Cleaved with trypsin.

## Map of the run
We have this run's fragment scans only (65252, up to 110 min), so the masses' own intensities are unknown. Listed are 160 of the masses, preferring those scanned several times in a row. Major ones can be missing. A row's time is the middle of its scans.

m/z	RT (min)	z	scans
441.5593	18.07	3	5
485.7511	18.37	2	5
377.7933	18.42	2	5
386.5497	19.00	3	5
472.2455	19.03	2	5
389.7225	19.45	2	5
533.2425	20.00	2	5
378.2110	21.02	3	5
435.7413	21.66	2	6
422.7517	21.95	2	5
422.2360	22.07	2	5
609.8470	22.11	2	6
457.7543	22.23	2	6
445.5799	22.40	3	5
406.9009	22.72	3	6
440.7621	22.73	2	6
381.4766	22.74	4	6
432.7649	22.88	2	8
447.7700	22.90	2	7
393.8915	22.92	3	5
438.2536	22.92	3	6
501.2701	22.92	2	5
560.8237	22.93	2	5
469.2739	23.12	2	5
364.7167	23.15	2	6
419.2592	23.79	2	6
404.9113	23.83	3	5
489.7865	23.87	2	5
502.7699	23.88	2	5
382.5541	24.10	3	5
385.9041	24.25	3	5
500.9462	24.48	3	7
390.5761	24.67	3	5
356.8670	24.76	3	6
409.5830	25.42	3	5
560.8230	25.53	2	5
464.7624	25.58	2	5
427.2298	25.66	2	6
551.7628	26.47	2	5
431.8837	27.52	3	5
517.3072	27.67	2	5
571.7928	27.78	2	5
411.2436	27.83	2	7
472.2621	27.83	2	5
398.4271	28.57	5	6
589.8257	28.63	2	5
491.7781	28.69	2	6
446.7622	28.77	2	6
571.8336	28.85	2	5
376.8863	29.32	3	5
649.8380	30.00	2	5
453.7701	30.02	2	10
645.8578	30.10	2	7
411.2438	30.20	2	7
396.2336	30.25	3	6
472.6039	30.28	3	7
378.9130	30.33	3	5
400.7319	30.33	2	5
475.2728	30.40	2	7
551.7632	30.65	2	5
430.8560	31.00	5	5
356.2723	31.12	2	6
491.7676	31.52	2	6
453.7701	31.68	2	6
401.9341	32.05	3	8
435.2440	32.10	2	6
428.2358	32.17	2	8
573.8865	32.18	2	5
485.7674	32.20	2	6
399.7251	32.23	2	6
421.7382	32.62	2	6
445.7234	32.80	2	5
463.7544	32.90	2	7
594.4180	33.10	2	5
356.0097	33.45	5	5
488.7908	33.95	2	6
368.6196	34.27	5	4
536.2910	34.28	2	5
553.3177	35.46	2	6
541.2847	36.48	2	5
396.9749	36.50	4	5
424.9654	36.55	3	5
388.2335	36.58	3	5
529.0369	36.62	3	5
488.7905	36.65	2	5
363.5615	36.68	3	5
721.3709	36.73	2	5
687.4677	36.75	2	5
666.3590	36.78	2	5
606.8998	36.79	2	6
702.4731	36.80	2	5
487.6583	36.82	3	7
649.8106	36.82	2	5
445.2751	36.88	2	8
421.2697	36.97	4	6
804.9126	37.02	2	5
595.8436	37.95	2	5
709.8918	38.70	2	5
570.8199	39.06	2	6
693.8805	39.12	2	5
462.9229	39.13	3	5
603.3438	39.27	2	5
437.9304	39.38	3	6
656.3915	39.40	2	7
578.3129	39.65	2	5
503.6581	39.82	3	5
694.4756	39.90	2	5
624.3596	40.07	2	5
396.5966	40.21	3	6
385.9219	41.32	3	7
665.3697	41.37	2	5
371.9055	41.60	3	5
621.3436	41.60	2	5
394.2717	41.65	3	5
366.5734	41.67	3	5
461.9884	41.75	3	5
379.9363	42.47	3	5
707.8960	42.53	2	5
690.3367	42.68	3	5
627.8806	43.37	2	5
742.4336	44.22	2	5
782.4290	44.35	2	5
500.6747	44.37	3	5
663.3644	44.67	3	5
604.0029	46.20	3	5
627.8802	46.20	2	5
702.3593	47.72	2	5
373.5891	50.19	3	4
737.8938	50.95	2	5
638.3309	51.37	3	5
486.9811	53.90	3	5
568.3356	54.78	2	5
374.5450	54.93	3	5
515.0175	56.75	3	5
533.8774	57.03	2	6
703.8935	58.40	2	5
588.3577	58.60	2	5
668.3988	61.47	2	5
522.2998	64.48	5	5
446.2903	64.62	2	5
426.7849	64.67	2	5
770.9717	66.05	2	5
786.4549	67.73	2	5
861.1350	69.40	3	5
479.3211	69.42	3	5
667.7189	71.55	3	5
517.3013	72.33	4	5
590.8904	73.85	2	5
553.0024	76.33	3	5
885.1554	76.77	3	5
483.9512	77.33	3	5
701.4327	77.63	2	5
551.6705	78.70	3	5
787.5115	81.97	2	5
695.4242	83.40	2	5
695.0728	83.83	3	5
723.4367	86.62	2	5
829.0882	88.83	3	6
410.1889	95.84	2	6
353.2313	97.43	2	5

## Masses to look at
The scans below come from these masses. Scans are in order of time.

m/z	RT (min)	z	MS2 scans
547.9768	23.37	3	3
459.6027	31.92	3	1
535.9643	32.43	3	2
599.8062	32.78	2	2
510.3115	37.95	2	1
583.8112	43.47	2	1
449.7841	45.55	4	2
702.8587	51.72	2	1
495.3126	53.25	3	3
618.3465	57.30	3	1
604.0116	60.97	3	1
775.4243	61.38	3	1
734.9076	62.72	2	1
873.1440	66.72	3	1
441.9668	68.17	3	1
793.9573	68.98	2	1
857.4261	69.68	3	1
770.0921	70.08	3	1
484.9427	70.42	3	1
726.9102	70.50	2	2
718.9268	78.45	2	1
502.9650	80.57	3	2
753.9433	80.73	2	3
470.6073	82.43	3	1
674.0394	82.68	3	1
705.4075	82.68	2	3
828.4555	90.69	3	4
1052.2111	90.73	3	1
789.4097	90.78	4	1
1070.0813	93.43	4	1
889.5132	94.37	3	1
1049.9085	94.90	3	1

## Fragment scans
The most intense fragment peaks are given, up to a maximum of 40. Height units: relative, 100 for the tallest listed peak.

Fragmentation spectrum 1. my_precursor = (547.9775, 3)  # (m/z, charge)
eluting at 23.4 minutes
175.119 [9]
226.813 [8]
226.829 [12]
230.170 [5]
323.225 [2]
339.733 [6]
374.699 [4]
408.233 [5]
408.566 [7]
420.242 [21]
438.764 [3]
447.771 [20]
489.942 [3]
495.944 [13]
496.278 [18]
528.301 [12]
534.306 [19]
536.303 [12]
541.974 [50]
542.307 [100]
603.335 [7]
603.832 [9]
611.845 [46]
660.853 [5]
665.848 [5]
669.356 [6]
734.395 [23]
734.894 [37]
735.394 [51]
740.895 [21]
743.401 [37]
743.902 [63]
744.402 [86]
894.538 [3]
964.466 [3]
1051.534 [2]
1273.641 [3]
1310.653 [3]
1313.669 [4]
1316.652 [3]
What it could be: {"(+304.21)-N(+0.98)GRDSEAK(+304.21)R": 0.90}
Peak identities:
* 542.307 = p-NH3 3+
* 541.974 = p-H2O 3+
* 611.845 = y8 2+
* 420.242 = b1
* 447.771 = y5 2+
* 496.278 = y6-H2O 2+
* 175.119 = y1
* 603.832 = y8-NH3 2+ 13C
* 603.335 = y8-NH3 2+
* 339.733 = y3 2+
* 408.233 = y8 3+
* 374.699 = b4 2+
* 894.538 = y5
* 438.764 = y5-H2O 2+
* 964.466 = b6

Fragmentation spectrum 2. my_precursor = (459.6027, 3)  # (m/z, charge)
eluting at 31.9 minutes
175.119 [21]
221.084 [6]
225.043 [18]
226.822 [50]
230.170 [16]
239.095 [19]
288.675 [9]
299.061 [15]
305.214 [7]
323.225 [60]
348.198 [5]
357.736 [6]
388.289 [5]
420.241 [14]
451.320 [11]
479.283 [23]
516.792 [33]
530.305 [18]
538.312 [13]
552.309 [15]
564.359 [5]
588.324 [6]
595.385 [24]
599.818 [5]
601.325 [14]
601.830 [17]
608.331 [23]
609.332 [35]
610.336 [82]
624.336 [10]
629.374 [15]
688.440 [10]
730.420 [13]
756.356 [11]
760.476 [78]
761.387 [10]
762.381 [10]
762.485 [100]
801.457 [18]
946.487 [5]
What it could be: {"(+304.21)-DRATVANAVR": 0.99}
Peak identities:
* 516.792 = b7 2+
* 479.283 = y9 2+
* 175.119 = y1
* 801.457 = y8
* 530.305 = y5
* 552.309 = b8 2+
* 629.374 = y6
* 420.241 = b1
* 730.420 = y7
* 288.675 = b2 2+
* 305.214 = intact tag

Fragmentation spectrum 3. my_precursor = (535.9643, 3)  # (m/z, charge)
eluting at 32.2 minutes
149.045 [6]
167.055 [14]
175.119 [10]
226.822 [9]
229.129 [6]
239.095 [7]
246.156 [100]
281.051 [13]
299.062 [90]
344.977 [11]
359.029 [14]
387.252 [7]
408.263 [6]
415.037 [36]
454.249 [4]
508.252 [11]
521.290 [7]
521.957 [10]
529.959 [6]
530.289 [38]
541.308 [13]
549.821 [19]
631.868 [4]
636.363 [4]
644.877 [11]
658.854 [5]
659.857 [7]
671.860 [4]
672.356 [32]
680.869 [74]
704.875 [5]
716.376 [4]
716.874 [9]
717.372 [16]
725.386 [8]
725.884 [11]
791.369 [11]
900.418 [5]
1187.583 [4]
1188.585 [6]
What it could be: {"(+304.21)-RPTRPADFDAR": 0.90}
Peak identities:
* 246.156 = y2
* 680.869 = b9 2+
* 530.289 = p-NH3 3+
* 672.356 = b9-NH3 2+
* 549.821 = b7 2+
* 541.308 = b7-NH3 2+
* 508.252 = y4
* 791.369 = y7
* 175.119 = y1
* 529.959 = p-H2O 3+
* 408.263 = b4 2+
* 229.129 = y2-NH3
* 671.860 = b9-H2O 2+

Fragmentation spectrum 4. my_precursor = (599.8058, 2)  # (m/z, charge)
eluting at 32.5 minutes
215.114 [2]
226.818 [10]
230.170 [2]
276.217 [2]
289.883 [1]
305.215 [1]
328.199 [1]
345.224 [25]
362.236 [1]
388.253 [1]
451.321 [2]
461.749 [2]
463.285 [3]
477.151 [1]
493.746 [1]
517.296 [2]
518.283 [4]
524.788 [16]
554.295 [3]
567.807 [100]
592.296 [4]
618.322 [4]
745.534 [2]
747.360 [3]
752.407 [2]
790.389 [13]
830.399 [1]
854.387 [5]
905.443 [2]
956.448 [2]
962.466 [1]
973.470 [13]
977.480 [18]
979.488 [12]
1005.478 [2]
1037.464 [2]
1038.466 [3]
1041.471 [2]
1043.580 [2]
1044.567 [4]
What it could be: {"(+304.21)-M(+15.99)EASDLGR": 0.90}
Peak identities:
* 567.807 = p-CH4SO 2+
* 345.224 = y3
* 790.389 = b5-CH4SO
* 854.387 = b5
* 618.322 = y6
* 747.360 = y7
* 215.114 = y2-NH3
* 517.296 = b2-CH4SO
* 328.199 = y3-NH3
* 305.215 = intact tag

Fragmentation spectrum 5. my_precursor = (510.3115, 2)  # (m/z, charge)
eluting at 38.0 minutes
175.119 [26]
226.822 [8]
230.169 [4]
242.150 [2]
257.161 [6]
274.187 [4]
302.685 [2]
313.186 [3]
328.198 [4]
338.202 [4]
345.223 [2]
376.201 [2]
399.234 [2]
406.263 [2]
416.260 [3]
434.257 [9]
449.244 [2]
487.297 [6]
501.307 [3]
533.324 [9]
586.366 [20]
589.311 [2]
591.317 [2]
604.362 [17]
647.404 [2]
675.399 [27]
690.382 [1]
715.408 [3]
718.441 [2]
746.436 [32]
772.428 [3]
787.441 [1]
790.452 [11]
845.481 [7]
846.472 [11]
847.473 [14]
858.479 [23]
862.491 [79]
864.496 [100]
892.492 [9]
What it could be: {"(+304.21)-EVAAAVR": 0.99}
Peak identities:
* 746.436 = b5
* 675.399 = b4
* 175.119 = y1
* 586.366 = y6
* 604.362 = b3
* 533.324 = b2
* 434.257 = b1
* 257.161 = y2-NH3
* 487.297 = y5
* 328.198 = y3-NH3
* 274.187 = y2
* 313.186 = internal VAAA
* 416.260 = y4
* 501.307 = p-H2O 2+
* 718.441 = a5
* 647.404 = a4
* 345.223 = y3
* 242.150 = internal VAA
* 406.263 = a1
* 399.234 = y4-NH3

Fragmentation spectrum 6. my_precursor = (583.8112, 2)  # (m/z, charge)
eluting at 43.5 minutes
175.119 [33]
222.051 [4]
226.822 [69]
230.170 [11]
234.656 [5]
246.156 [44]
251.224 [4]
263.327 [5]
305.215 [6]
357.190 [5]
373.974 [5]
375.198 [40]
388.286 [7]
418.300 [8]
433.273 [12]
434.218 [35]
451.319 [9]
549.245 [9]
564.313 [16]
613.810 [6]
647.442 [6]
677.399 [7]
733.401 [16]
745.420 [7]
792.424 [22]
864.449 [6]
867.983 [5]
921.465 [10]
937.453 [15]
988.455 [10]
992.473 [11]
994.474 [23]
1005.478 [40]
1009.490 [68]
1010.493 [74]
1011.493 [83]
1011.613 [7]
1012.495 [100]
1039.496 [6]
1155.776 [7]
What it could be: {"(+304.21)-QMLDEAR": 0.98}
Peak identities:
* 246.156 = y2
* 375.198 = y3
* 175.119 = y1
* 792.424 = b4
* 564.313 = b2
* 433.273 = b1
* 921.465 = b5
* 677.399 = b3
* 305.215 = intact tag
* 357.190 = y3-H2O

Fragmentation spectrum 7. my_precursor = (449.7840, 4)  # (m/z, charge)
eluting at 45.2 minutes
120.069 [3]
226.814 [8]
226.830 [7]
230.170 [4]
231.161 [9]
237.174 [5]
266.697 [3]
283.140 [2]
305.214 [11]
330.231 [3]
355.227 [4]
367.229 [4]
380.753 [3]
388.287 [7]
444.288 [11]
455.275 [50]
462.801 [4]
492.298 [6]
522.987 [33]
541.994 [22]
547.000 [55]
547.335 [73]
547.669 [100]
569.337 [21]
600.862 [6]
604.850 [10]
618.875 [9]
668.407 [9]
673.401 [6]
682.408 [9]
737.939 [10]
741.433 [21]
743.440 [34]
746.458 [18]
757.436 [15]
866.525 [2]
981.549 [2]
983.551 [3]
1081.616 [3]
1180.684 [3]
What it could be: {"(+304.21)-RVVTFRPGQK(+304.21)": 0.90}
Peak identities:
* 569.337 = y7 2+
* 305.214 = intact tag
* 231.161 = b1 2+
* 668.407 = y9 2+
* 618.875 = y8 2+
* 600.862 = b8-NH3 2+
* 673.401 = b9 2+
* 355.227 = b6 3+
* 367.229 = y4 2+
* 380.753 = b4 2+
* 330.231 = b3 2+

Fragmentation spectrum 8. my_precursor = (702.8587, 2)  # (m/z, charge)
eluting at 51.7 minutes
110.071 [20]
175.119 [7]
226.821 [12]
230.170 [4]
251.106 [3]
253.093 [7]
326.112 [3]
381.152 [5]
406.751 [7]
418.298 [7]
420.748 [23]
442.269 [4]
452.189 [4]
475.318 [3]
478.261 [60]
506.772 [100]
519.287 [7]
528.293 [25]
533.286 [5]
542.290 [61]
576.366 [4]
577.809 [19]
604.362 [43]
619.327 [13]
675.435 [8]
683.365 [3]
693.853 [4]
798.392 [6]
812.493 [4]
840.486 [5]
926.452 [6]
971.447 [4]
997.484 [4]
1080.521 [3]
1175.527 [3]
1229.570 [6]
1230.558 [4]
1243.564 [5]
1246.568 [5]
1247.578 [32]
What it could be: {"(+304.21)-IGEVHDGAATM": 0.99}
Peak identities:
* 506.772 = b7 2+
* 542.290 = b8 2+
* 478.261 = b6 2+
* 604.362 = b3
* 420.748 = b5 2+
* 110.071 = imm. H
* 577.809 = b9 2+
* 619.327 = b10-H2O 2+
* 253.093 = internal HD
* 418.298 = b1
* 840.486 = b5
* 533.286 = b8-H2O 2+
* 381.152 = internal HDGA
* 693.853 = p-H2O 2+
* 576.366 = a3
* 812.493 = a5
* 251.106 = y2
* 475.318 = b2

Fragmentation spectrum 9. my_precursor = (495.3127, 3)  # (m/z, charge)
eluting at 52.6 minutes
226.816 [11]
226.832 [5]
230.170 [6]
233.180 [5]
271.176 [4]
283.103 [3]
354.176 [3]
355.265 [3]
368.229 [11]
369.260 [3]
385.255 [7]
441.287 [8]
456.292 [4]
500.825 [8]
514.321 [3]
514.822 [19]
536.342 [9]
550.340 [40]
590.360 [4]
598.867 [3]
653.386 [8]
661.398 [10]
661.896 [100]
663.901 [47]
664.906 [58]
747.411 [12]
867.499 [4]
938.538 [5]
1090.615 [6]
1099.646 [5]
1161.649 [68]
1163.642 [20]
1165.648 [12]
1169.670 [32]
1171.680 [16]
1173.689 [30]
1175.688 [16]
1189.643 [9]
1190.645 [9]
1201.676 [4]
What it could be: {"(+304.21)-K(+304.21)GSFAPLR": 0.99}
Peak identities:
* 550.340 = b5 2+
* 514.822 = b4 2+
* 747.411 = y7
* 368.229 = y3-NH3
* 441.287 = b3 2+
* 385.255 = y3
* 271.176 = y2-NH3
* 456.292 = y4
* 369.260 = b1 2+
* 598.867 = b6 2+

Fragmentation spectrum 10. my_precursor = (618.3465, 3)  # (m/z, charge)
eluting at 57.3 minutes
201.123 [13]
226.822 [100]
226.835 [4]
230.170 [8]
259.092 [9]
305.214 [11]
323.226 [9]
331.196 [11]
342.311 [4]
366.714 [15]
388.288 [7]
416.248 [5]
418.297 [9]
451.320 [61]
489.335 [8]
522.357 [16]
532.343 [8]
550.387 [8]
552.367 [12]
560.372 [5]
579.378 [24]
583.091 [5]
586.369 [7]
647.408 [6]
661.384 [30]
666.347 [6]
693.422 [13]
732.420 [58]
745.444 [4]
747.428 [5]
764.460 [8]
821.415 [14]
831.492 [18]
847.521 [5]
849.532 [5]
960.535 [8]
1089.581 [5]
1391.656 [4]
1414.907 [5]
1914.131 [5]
What it could be: {"(+304.21)-LNEAVEEANGAK(+304.21)": 0.99}
Peak identities:
* 451.320 = y1
* 732.420 = b4
* 661.384 = b3
* 579.378 = y3
* 831.492 = b5
* 522.357 = y2
* 693.422 = y4
* 305.214 = intact tag
* 259.092 = internal EE
* 418.297 = b1
* 960.535 = b6
* 532.343 = b2
* 764.460 = y5
* 747.428 = y5-NH3
* 1089.581 = b7

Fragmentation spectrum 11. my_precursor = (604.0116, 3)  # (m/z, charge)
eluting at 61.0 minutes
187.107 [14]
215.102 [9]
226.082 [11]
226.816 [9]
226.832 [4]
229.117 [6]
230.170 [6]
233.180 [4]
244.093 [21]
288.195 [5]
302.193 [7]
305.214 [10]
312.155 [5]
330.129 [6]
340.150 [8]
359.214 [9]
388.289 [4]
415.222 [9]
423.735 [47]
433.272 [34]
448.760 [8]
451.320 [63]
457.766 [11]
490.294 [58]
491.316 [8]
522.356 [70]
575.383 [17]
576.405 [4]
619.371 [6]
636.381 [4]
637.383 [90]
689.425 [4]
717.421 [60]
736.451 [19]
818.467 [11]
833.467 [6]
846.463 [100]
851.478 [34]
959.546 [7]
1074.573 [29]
What it could be: {"(+304.21)-QGLNEIDVDAK(+304.21)": 0.99}
Peak identities:
* 846.463 = b5
* 637.383 = y3
* 522.356 = y2
* 451.320 = y1
* 717.421 = b4
* 490.294 = b2
* 433.272 = b1
* 851.478 = y5
* 1074.573 = b7
* 244.093 = internal NE
* 736.451 = y4
* 575.383 = a3
* 187.107 = internal DV-CO
* 818.467 = a5
* 226.082 = internal NE-H2O
* 305.214 = intact tag
* 215.102 = internal DV
* 959.546 = b6
* 619.371 = y3-H2O
* 833.467 = y5-H2O
* 229.117 = internal ID
* 330.129 = internal DVD
* 689.425 = a4

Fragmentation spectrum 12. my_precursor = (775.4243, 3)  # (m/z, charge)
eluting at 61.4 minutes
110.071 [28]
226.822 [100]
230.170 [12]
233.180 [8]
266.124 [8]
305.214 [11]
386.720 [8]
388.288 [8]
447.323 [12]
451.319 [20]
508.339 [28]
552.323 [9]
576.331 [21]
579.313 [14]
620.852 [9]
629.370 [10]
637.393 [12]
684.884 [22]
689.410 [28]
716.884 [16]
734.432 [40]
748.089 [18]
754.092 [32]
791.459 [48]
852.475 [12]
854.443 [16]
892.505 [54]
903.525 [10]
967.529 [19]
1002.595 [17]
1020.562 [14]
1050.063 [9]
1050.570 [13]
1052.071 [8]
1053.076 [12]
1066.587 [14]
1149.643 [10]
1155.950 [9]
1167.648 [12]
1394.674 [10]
What it could be: {"(+304.21)-M(+15.99)IGMTLVTHQTGPEGK(+304.21)": 0.70, "(+304.21)-MIGM(+15.99)TLVTHQTGPEGK(+304.21)": 0.25}
Positional isomers that this scan does not fully resolve.
Peak identities for the leading candidate:
* 892.505 = y6
* 791.459 = y5
* 734.432 = y4
* 754.092 = p-CH4SO 3+
* 508.339 = y2
* 110.071 = imm. H
* 451.319 = y1
* 967.529 = b6
* 1002.595 = b7-CH4SO
* 716.884 = b10 2+
* 854.443 = b5
* 579.313 = y8 2+
* 1066.587 = b7
* 1020.562 = y7
* 1167.648 = b8
* 637.393 = y3
* 305.214 = intact tag
* 1149.643 = b8-H2O
* 903.525 = b6-CH4SO
* 266.124 = internal HQ

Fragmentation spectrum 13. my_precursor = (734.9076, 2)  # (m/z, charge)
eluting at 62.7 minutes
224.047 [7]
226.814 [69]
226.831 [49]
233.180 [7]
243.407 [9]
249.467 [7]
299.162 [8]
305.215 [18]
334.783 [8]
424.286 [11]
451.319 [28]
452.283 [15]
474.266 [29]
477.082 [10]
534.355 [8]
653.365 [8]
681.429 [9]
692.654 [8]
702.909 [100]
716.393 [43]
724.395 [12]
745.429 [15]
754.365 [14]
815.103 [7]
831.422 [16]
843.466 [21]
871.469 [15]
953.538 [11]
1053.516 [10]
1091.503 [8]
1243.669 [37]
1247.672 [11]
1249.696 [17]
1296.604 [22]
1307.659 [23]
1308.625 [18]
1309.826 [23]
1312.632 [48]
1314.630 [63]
What it could be: {"(+304.21)-FGSGAFM(+15.99)K(+304.21)": 0.90}
Peak identities:
* 702.909 = p-CH4SO 2+
* 451.319 = y1
* 843.466 = a6
* 305.215 = intact tag
* 745.429 = y3
* 452.283 = b1
* 871.469 = b6
* 724.395 = b5
* 953.538 = y7-CH4SO
* 424.286 = a1
* 681.429 = y3-CH4SO
* 653.365 = b4
* 534.355 = y2-CH4SO

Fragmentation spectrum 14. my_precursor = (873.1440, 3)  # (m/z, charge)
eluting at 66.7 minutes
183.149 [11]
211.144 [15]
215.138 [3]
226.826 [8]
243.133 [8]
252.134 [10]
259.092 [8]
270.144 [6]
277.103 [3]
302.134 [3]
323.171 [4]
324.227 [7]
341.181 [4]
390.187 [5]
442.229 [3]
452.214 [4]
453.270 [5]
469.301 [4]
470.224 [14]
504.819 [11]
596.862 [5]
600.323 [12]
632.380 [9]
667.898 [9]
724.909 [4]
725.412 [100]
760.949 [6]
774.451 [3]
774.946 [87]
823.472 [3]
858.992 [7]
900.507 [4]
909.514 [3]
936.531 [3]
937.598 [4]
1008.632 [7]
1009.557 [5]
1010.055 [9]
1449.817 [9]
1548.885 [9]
What it could be: {"(+304.21)-K(+304.21)AEAPSAADVPATAEPIIEE": 0.99}
Peak identities:
* 725.412 = b9 2+
* 774.946 = b10 2+
* 211.144 = internal PI
* 470.224 = internal PATAE
* 600.323 = y5
* 504.819 = b4 2+
* 183.149 = internal PI-CO
* 252.134 = internal PAT-H2O
* 632.380 = b7 2+
* 1449.817 = b9
* 667.898 = b8 2+
* 1010.055 = b15 2+ 13C
* 1548.885 = b10
* 243.133 = internal IE
* 259.092 = y2-H2O
* 1008.632 = b4
* 324.227 = internal PII
* 858.992 = b12 2+
* 270.144 = internal PAT
* 453.270 = internal EPII
* 1009.557 = b15 2+
* 596.862 = b6 2+
* 390.187 = y3
* 900.507 = b13-H2O 2+
* 341.181 = internal PATA
* 937.598 = b3
* 469.301 = b3 2+
* 909.514 = b13 2+
* 277.103 = y2
* 215.138 = internal IE-CO
* 302.134 = internal TAE
* 823.472 = b11 2+

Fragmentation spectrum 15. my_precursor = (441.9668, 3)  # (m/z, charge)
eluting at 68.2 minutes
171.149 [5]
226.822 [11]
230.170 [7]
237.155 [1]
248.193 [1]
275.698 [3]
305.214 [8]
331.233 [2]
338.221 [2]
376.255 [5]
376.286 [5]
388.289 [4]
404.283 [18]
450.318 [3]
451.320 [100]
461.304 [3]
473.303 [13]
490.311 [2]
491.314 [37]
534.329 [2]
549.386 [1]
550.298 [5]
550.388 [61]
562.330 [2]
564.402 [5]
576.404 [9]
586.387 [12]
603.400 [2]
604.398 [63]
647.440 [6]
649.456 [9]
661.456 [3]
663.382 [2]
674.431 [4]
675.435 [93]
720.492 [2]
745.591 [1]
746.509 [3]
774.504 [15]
What it could be: {"(+304.21)-VSLAVVK(+304.21)": 0.99}
Peak identities:
* 451.320 = y1
* 675.435 = b4
* 604.398 = b3
* 550.388 = y2
* 491.314 = b2
* 404.283 = b1
* 774.504 = b5
* 473.303 = b2-H2O
* 586.387 = b3-H2O
* 576.404 = a3
* 649.456 = y3
* 305.214 = intact tag
* 647.440 = a4
* 376.286 = a1
* 275.698 = y2 2+
* 746.509 = a5
* 720.492 = y4

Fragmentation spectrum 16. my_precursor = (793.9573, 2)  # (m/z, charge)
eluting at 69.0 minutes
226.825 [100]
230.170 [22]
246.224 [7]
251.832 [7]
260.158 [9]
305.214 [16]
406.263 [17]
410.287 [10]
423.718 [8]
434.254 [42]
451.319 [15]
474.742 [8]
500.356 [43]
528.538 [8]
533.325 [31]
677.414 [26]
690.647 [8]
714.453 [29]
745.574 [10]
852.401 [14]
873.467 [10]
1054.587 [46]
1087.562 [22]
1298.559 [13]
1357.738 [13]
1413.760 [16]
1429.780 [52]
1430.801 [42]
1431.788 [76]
What it could be: {"(+304.21)-EVPQDVDVIIR": 0.90}
Peak identities:
* 1054.587 = y9
* 500.356 = y4
* 434.254 = b1
* 533.325 = b2
* 714.453 = y6
* 1087.562 = b7
* 406.263 = a1
* 305.214 = intact tag
* 873.467 = b5

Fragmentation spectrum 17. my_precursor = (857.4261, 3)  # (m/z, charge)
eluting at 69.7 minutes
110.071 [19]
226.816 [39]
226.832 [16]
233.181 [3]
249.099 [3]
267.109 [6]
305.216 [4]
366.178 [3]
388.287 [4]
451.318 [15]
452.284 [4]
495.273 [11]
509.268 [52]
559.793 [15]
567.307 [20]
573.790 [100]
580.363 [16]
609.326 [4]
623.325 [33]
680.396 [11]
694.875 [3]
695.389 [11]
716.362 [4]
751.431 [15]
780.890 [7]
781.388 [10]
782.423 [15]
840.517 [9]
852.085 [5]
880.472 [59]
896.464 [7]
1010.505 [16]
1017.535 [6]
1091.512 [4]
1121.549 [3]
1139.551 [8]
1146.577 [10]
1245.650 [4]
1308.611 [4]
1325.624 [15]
What it could be: {"(+304.21)-FDIAEHEVWENNSDEK(+304.21)": 0.99}
Peak identities:
* 573.790 = b7 2+
* 880.472 = b5
* 509.268 = b6 2+
* 623.325 = b8 2+
* 567.307 = b2
* 110.071 = imm. H
* 580.363 = y2
* 1010.505 = y6
* 751.431 = b4
* 1325.624 = y8
* 782.423 = y4
* 451.318 = y1
* 680.396 = b3
* 695.389 = y3
* 781.388 = b10 2+ 13C
* 1146.577 = b7
* 1139.551 = y7
* 896.464 = y5
* 780.890 = b10 2+
* 1017.535 = b6
* 267.109 = internal EH
* 1308.611 = y8-NH3
* 1245.650 = b8
* 305.216 = intact tag
* 452.284 = b1
* 716.362 = b9 2+
* 366.178 = internal HEV
* 1121.549 = y7-H2O
* 249.099 = internal EH-H2O

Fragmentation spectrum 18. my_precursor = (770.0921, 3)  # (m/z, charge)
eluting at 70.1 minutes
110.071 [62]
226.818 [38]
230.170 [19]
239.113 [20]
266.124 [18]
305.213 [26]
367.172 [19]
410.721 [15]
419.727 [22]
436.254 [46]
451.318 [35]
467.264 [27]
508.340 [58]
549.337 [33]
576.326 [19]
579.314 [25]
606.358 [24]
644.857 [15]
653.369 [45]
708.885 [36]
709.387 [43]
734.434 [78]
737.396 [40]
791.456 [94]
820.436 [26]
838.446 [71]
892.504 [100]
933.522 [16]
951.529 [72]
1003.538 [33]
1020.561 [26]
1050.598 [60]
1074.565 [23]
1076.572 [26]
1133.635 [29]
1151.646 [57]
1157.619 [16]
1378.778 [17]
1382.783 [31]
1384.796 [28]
What it could be: {"(+304.21)-MIGMTLVTHQTGPEGK(+304.21)": 0.99}
Peak identities:
* 892.504 = y6
* 791.456 = y5
* 734.434 = y4
* 951.529 = b6
* 838.446 = b5
* 110.071 = imm. H
* 1050.598 = b7
* 508.340 = y2
* 1151.646 = b8
* 436.254 = b1
* 709.387 = b10 2+ 13C
* 737.396 = b4
* 708.885 = b10 2+
* 451.318 = y1
* 1003.538 = y7-NH3
* 549.337 = b2
* 1133.635 = b8-H2O
* 305.213 = intact tag
* 820.436 = b5-H2O
* 1020.561 = y7
* 579.314 = y8 2+
* 606.358 = b3
* 239.113 = internal TH
* 367.172 = internal THQ
* 266.124 = internal HQ
* 933.522 = b6-H2O
* 1157.619 = y8
* 644.857 = b9 2+

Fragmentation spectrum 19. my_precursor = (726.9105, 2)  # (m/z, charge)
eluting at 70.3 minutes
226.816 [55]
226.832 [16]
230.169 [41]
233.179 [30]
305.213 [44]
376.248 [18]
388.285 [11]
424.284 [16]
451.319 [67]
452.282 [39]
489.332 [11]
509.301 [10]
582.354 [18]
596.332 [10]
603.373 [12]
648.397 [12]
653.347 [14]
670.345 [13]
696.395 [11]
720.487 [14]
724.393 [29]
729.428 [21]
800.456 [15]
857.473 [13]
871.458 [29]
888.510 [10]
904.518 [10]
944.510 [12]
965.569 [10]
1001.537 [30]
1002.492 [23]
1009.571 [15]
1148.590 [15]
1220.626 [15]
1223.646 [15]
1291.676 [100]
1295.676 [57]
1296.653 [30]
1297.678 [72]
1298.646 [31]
Against scan 13, this peptide measures about 15.99 Da lighter. Recurring here: scan 13's b1, b5, b6 and y1. Moved by the same mass: scan 13's y3 to 729.428.
What it could be: {"(+304.21)-FGSGAFMK(+304.21)": 0.99}
Peak identities:
* 451.319 = y1
* 305.213 = intact tag
* 452.282 = b1
* 1001.537 = y7
* 871.458 = b6
* 724.393 = b5
* 1002.492 = b7
* 729.428 = y3
* 582.354 = y2
* 424.284 = a1
* 800.456 = y4
* 653.347 = b4
* 857.473 = y5
* 944.510 = y6
* 696.395 = a5
* 596.332 = b3
* 509.301 = b2

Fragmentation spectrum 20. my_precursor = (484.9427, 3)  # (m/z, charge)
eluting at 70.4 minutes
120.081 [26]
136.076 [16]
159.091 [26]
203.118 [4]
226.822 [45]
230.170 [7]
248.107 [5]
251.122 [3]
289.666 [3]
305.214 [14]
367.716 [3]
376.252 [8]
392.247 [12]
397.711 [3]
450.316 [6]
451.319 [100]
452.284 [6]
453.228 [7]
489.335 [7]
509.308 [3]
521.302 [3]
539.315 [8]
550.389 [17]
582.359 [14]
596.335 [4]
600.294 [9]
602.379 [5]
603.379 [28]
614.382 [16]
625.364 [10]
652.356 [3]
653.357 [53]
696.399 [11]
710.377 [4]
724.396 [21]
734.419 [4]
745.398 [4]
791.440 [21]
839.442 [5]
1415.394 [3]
Same neutral mass as scan 19, at another charge and at about the same time. Shared peaks include that scan's b1, b2, b3, b4, b5, y1 and y2.
What it could be: {"(+304.21)-FGSGAFMK(+304.21)": 0.99}
Peak identities:
* 451.319 = y1
* 653.357 = b4
* 120.081 = imm. F
* 724.396 = b5
* 582.359 = y2
* 305.214 = intact tag
* 696.399 = a5
* 625.364 = a4
* 452.284 = b1
* 596.335 = b3
* 509.308 = b2

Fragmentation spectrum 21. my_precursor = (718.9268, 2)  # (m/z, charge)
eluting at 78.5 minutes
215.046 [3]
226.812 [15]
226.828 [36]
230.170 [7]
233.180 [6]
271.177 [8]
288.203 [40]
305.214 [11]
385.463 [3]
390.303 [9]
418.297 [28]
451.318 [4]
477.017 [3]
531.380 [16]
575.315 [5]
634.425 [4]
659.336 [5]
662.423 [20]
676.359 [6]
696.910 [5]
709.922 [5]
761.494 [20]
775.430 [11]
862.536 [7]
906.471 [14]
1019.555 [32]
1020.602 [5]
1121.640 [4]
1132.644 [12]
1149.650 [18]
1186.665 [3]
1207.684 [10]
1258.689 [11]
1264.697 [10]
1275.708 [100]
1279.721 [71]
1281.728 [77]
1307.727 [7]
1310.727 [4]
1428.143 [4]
What it could be: {"(+304.21)-LLMVTTGEIR": 0.99}
Peak identities:
* 288.203 = y2
* 1019.555 = y9
* 418.297 = b1
* 662.423 = b3
* 761.494 = b4
* 1149.650 = b8
* 531.380 = b2
* 906.471 = y8
* 775.430 = y7
* 305.214 = intact tag
* 390.303 = a1
* 271.177 = y2-NH3
* 862.536 = b5
* 676.359 = y6
* 659.336 = y6-NH3
* 709.922 = p-H2O 2+
* 1020.602 = b7
* 575.315 = y5
* 634.425 = a3

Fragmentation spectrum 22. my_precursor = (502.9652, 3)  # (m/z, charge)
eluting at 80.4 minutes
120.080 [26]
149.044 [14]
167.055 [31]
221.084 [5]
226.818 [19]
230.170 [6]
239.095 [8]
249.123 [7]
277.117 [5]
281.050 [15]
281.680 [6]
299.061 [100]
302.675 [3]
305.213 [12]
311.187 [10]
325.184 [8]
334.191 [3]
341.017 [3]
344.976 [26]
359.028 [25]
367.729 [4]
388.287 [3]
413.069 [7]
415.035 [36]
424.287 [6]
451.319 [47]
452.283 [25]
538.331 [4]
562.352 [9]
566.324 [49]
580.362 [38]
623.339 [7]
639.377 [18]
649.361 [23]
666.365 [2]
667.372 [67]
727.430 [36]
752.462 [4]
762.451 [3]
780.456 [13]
What it could be: {"(+304.21)-FNTLFEK(+304.21)": 0.99}
Peak identities:
* 667.372 = b3
* 566.324 = b2
* 451.319 = y1
* 580.362 = y2
* 727.430 = y3
* 120.080 = imm. F
* 452.283 = b1
* 649.361 = b3-H2O
* 639.377 = a3
* 780.456 = b4
* 305.213 = intact tag
* 562.352 = y2-H2O
* 249.123 = internal FE-CO
* 281.680 = y2-H2O 2+
* 424.287 = a1
* 277.117 = internal FE
* 752.462 = a4
* 538.331 = a2
* 762.451 = b4-H2O

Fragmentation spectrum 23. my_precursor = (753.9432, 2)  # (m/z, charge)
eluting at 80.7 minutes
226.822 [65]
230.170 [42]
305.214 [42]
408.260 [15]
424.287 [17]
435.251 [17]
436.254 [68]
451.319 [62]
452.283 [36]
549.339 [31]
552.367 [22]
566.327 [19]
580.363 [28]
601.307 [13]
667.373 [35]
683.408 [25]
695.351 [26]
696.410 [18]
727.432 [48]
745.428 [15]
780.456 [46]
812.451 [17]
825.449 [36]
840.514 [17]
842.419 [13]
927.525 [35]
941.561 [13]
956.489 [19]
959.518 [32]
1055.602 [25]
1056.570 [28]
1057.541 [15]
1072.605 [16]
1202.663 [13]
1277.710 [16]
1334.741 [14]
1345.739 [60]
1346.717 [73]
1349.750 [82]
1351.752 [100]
The same neutral mass as scan 22, in a different charge state and at about the same time. Shared peaks include scan 22's b1, b2, b3, b4, y1, y2 and y3.
What it could be: {"(+304.21)-FNTLFEK(+304.21)": 0.99}
Peak identities:
* 451.319 = y1
* 727.432 = y3
* 780.456 = b4
* 305.214 = intact tag
* 452.283 = b1
* 667.373 = b3
* 927.525 = b5
* 1056.570 = b6
* 580.363 = y2
* 1055.602 = y6
* 566.327 = b2
* 840.514 = y4
* 424.287 = a1
* 745.428 = p-NH3 2+
* 941.561 = y5
Another precursor seems to contribute: (+304.21)-MIFEMTK(+304.21)/2 at m/z 754.43, with b2 549.339, y2 552.367, y3 683.408, b3 696.410, y4 812.451, b4 825.449, b5 956.489, y5 959.518, b6 1057.541, y6 1072.605

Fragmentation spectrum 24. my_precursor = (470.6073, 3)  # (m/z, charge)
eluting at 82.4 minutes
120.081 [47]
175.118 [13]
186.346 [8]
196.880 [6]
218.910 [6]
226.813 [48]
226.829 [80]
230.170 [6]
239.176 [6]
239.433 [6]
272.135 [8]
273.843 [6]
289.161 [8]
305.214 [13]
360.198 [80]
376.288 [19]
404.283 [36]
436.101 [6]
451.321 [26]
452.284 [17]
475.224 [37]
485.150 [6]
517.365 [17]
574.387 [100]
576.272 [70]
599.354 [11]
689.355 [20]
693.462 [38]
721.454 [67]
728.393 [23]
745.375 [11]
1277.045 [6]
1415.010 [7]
What it could be: {"(+304.21)-VLGFITDAGGR": 0.99}
Peak identities:
* 574.387 = b3
* 360.198 = y4
* 576.272 = y6
* 721.454 = b4
* 120.081 = imm. F
* 693.462 = a4
* 475.224 = y5
* 404.283 = b1
* 689.355 = y7
* 376.288 = a1
* 517.365 = b2
* 305.214 = intact tag
* 175.118 = y1
* 289.161 = y3
* 272.135 = y3-NH3

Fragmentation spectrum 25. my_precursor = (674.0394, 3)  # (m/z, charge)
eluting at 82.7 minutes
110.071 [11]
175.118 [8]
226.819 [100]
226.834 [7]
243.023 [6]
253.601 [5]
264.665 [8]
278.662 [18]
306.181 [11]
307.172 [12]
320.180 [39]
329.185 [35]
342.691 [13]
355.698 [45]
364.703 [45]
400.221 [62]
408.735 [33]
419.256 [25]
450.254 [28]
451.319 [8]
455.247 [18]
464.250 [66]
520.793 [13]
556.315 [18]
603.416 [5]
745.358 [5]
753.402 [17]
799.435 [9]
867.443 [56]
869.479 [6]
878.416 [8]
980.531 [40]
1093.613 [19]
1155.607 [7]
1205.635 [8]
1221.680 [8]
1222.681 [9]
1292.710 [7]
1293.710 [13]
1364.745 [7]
What it could be: {"(+304.21)-NHTAAQLINGFNFLR": 0.99}
Peak identities:
* 464.250 = b6 2+
* 400.221 = b5 2+
* 867.443 = y7
* 364.703 = b4 2+
* 355.698 = b4-H2O 2+
* 980.531 = y8
* 320.180 = b3-H2O 2+
* 329.185 = b3 2+
* 419.256 = b1
* 1093.613 = y9
* 556.315 = b2
* 455.247 = b6-H2O 2+
* 278.662 = b2 2+
* 753.402 = y6
* 520.793 = b7 2+
* 110.071 = imm. H
* 1222.681 = y10 13C
* 799.435 = b5
* 175.118 = y1
* 1221.680 = y10
* 1292.710 = y11

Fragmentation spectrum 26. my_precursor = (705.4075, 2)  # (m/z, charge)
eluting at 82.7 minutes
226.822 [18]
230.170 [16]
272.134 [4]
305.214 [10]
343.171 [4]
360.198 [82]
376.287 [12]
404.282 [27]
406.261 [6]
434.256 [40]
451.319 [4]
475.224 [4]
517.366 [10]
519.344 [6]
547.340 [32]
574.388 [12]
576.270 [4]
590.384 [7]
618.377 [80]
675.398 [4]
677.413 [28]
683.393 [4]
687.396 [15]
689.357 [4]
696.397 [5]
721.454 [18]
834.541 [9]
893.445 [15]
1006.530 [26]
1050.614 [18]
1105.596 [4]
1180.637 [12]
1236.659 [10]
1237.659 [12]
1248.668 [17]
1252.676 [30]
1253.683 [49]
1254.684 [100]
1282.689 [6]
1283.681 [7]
The same neutral mass as scan 24, at another charge and at about the same time. Recurring here: scan 24's b1, b2, b3, b4, y4, y5, y6 and y7.
What it could be: {"(+304.21)-VLGFITDAGGR": 0.99}
Peak identities:
* 360.198 = y4
* 404.282 = b1
* 1006.530 = y10
* 721.454 = b4
* 1050.614 = b7
* 893.445 = y9
* 376.287 = a1
* 574.388 = b3
* 305.214 = intact tag
* 517.366 = b2
* 834.541 = b5
* 696.397 = p-H2O 2+
* 343.171 = y4-NH3
* 689.357 = y7
* 272.134 = y3-NH3
* 576.270 = y6
* 475.224 = y5

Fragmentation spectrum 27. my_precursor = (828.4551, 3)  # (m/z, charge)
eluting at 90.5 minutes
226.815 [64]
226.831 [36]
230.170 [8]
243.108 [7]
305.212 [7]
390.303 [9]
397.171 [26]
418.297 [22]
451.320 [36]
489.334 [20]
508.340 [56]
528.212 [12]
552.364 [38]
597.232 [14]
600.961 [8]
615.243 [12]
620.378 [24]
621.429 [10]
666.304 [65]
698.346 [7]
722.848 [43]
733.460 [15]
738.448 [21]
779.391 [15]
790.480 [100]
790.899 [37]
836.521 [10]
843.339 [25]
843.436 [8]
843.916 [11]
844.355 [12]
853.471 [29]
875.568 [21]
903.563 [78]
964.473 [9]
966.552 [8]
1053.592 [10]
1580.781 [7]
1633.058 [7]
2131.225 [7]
What it could be: {"(+304.21)-IAMLGIPPSDMSIDWTK(+304.21)": 0.99}
Peak identities:
* 790.480 = b5
* 903.563 = b6
* 552.364 = y2
* 790.899 = y11 2+
* 451.320 = y1
* 853.471 = y4
* 397.171 = internal PPSD
* 620.378 = b3
* 418.297 = b1
* 738.448 = y3
* 875.568 = a6
* 489.334 = b2
* 733.460 = b4
* 528.212 = internal PPSDM
* 615.243 = internal PPSDMS
* 1053.592 = y6
* 390.303 = a1
* 966.552 = y5
* 305.212 = intact tag
* 1580.781 = y11

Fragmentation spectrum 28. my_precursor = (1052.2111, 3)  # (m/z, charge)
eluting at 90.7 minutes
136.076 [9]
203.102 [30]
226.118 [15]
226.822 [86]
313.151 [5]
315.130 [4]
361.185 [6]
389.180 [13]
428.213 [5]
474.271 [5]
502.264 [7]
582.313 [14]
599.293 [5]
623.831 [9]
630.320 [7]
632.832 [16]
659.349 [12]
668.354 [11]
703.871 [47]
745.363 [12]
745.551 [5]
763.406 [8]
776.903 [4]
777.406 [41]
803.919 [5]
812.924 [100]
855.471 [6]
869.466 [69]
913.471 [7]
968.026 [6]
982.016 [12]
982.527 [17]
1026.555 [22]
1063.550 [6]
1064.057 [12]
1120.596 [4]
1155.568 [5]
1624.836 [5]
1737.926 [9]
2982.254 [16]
What it could be: {"(+304.21)-YYNPAIHTAAFALPQYLQDALASQPS": 0.90}
Peak identities:
* 812.924 = b12 2+
* 869.466 = b13 2+
* 703.871 = b10 2+
* 777.406 = b11 2+
* 203.102 = y2
* 1026.555 = b6
* 632.832 = b8 2+
* 226.118 = internal PQ
* 582.313 = b7 2+
* 389.180 = internal PQY
* 982.016 = b15 2+
* 659.349 = b9-H2O 2+
* 1064.057 = b16 2+ 13C
* 668.354 = b9 2+
* 1737.926 = b13
* 623.831 = b8-H2O 2+
* 136.076 = imm. Y
* 630.320 = internal PQYLQ
* 502.264 = internal LPQY
* 913.471 = b5
* 1063.550 = b16 2+
* 361.185 = internal AAFA
* 1624.836 = b12
* 313.151 = y3-H2O
* 428.213 = internal LQDA
* 803.919 = b12-H2O 2+
* 315.130 = internal QDA

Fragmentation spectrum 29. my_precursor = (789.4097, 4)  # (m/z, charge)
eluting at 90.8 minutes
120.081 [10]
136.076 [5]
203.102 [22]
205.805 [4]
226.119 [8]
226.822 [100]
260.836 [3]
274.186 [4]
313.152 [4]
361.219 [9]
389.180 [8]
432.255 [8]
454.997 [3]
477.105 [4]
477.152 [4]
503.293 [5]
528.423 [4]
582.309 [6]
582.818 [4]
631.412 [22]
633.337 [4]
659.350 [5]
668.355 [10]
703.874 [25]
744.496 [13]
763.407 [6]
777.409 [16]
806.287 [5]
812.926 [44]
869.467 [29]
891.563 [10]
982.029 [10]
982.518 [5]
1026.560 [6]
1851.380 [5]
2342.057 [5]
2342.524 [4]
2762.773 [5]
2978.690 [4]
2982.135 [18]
Same neutral mass as scan 28, in a different charge state and at about the same time. Shared peaks include that scan's b7 2+, b9 2+, b10 2+, b11 2+, b12 2+, b13 2+, b15 2+ and y2.
What it could be: {"(+304.21)-YYNPAIHTAAFALPQYLQDALASQPS": 0.90}
Peak identities:
* 812.926 = b12 2+
* 869.467 = b13 2+
* 703.874 = b10 2+
* 203.102 = y2
* 777.409 = b11 2+
* 120.081 = imm. F
* 982.029 = b15 2+
* 668.355 = b9 2+
* 226.119 = internal PQ
* 389.180 = internal PQY
* 1026.560 = b6
* 582.309 = b7 2+
* 659.350 = b9-H2O 2+
* 136.076 = imm. Y
* 313.152 = y3-H2O

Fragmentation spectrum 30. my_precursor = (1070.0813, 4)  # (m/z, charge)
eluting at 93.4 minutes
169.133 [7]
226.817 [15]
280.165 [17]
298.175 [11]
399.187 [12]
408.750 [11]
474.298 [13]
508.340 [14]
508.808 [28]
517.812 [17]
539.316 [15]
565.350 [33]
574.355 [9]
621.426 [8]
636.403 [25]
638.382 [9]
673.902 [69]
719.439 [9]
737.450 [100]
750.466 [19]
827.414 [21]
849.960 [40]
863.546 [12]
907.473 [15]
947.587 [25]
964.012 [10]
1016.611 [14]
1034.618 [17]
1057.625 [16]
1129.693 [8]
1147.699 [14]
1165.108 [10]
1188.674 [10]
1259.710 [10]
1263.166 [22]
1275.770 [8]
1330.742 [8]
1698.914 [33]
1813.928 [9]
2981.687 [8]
What it could be: {"(+304.21)-AFITPLSLQAVSGYPVSDSLLDPAAEAAMGHIELGK(+304.21)": 0.99}
Peak identities:
* 737.450 = b4
* 849.960 = y14 2+
* 1698.914 = y14
* 636.403 = b3
* 947.587 = b6
* 1263.166 = y22 2+
* 750.466 = y4
* 280.165 = internal PLS-H2O
* 1034.618 = b7
* 1057.625 = y7
* 907.473 = y15 2+
* 539.316 = internal PLSLQ
* 508.340 = y2
* 1016.611 = b7-H2O
* 1147.699 = b8
* 399.187 = internal PVSD
* 863.546 = y5
* 298.175 = internal PLS
* 964.012 = y16 2+
* 1259.710 = y9
* 1165.108 = y20 2+
* 1188.674 = y8
* 719.439 = b4-H2O
* 1813.928 = y15
* 1330.742 = y10
* 1129.693 = b8-H2O
* 621.426 = y3
* 1275.770 = b9

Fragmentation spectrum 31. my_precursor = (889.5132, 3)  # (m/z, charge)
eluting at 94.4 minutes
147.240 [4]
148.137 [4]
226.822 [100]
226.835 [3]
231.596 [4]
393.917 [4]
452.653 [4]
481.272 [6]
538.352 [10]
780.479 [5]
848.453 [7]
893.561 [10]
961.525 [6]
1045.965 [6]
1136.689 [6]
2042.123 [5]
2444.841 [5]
What it could be: {"(+304.21)-MPVSELLNLTQGSVIELSK(+304.21)": 0.90}
Peak identities:
* 893.561 = y5
* 538.352 = y2
* 848.453 = b5
* 1136.689 = y8
* 961.525 = b6
* 780.479 = y4

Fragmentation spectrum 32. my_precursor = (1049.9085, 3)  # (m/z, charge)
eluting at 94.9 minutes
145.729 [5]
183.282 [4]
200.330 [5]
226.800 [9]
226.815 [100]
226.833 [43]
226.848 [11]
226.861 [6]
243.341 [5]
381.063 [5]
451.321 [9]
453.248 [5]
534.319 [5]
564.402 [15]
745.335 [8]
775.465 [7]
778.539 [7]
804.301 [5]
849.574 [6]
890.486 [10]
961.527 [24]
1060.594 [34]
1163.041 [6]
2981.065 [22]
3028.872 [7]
What it could be: {"(+304.21)-TQLQDAVPM(+15.99)SLGQEFNAFATLLK(+304.21) with an M+1 precursor": 0.85, "(+304.21)-TQLQDAVP(+15.99)MSLGQEFNAFATLLK(+304.21) with an M+1 precursor": 0.05}
Positional isomers that this scan does not fully resolve.
Peak identities for the leading candidate:
* 1060.594 = b7
* 961.527 = b6
* 564.402 = y2
* 890.486 = b5
* 451.321 = y1
* 775.465 = b4
* 778.539 = y4
* 849.574 = y5
* 534.319 = b2

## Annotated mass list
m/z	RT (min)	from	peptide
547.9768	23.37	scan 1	(+304.21)-N(+0.98)GRDSEAK(+304.21)R
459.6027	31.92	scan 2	(+304.21)-DRATVANAVR
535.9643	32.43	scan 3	(+304.21)-RPTRPADFDAR
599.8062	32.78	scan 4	(+304.21)-M(+15.99)EASDLGR
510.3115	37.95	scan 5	(+304.21)-EVAAAVR
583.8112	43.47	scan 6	(+304.21)-QMLDEAR
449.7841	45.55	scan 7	(+304.21)-RVVTFRPGQK(+304.21)
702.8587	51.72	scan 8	(+304.21)-IGEVHDGAATM
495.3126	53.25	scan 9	(+304.21)-K(+304.21)GSFAPLR
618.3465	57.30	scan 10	(+304.21)-LNEAVEEANGAK(+304.21)
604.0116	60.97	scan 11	(+304.21)-QGLNEIDVDAK(+304.21)
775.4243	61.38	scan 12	(+304.21)-M(+15.99)IGMTLVTHQTGPEGK(+304.21) (site uncertain)
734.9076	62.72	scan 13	(+304.21)-FGSGAFM(+15.99)K(+304.21)
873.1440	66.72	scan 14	(+304.21)-K(+304.21)AEAPSAADVPATAEPIIEE
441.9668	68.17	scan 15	(+304.21)-VSLAVVK(+304.21)
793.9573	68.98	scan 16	(+304.21)-EVPQDVDVIIR
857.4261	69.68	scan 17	(+304.21)-FDIAEHEVWENNSDEK(+304.21)
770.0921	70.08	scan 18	(+304.21)-MIGMTLVTHQTGPEGK(+304.21)
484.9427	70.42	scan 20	(+304.21)-FGSGAFMK(+304.21)
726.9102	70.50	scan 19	(+304.21)-FGSGAFMK(+304.21)
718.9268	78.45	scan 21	(+304.21)-LLMVTTGEIR
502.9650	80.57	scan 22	(+304.21)-FNTLFEK(+304.21)
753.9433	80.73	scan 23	(+304.21)-FNTLFEK(+304.21)
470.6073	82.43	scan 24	(+304.21)-VLGFITDAGGR
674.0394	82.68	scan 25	(+304.21)-NHTAAQLINGFNFLR
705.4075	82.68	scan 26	(+304.21)-VLGFITDAGGR
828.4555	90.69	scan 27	(+304.21)-IAMLGIPPSDMSIDWTK(+304.21)
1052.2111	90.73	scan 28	(+304.21)-YYNPAIHTAAFALPQYLQDALASQPS
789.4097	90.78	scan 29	(+304.21)-YYNPAIHTAAFALPQYLQDALASQPS
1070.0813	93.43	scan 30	(+304.21)-AFITPLSLQAVSGYPVSDSLLDPAAEAAMGHIELGK(+304.21)
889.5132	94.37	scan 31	(+304.21)-MPVSELLNLTQGSVIELSK(+304.21)
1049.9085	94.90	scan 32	(+304.21)-TQLQDAVPM(+15.99)SLGQEFNAFATLLK(+304.21) with an M+1 precursor (site uncertain)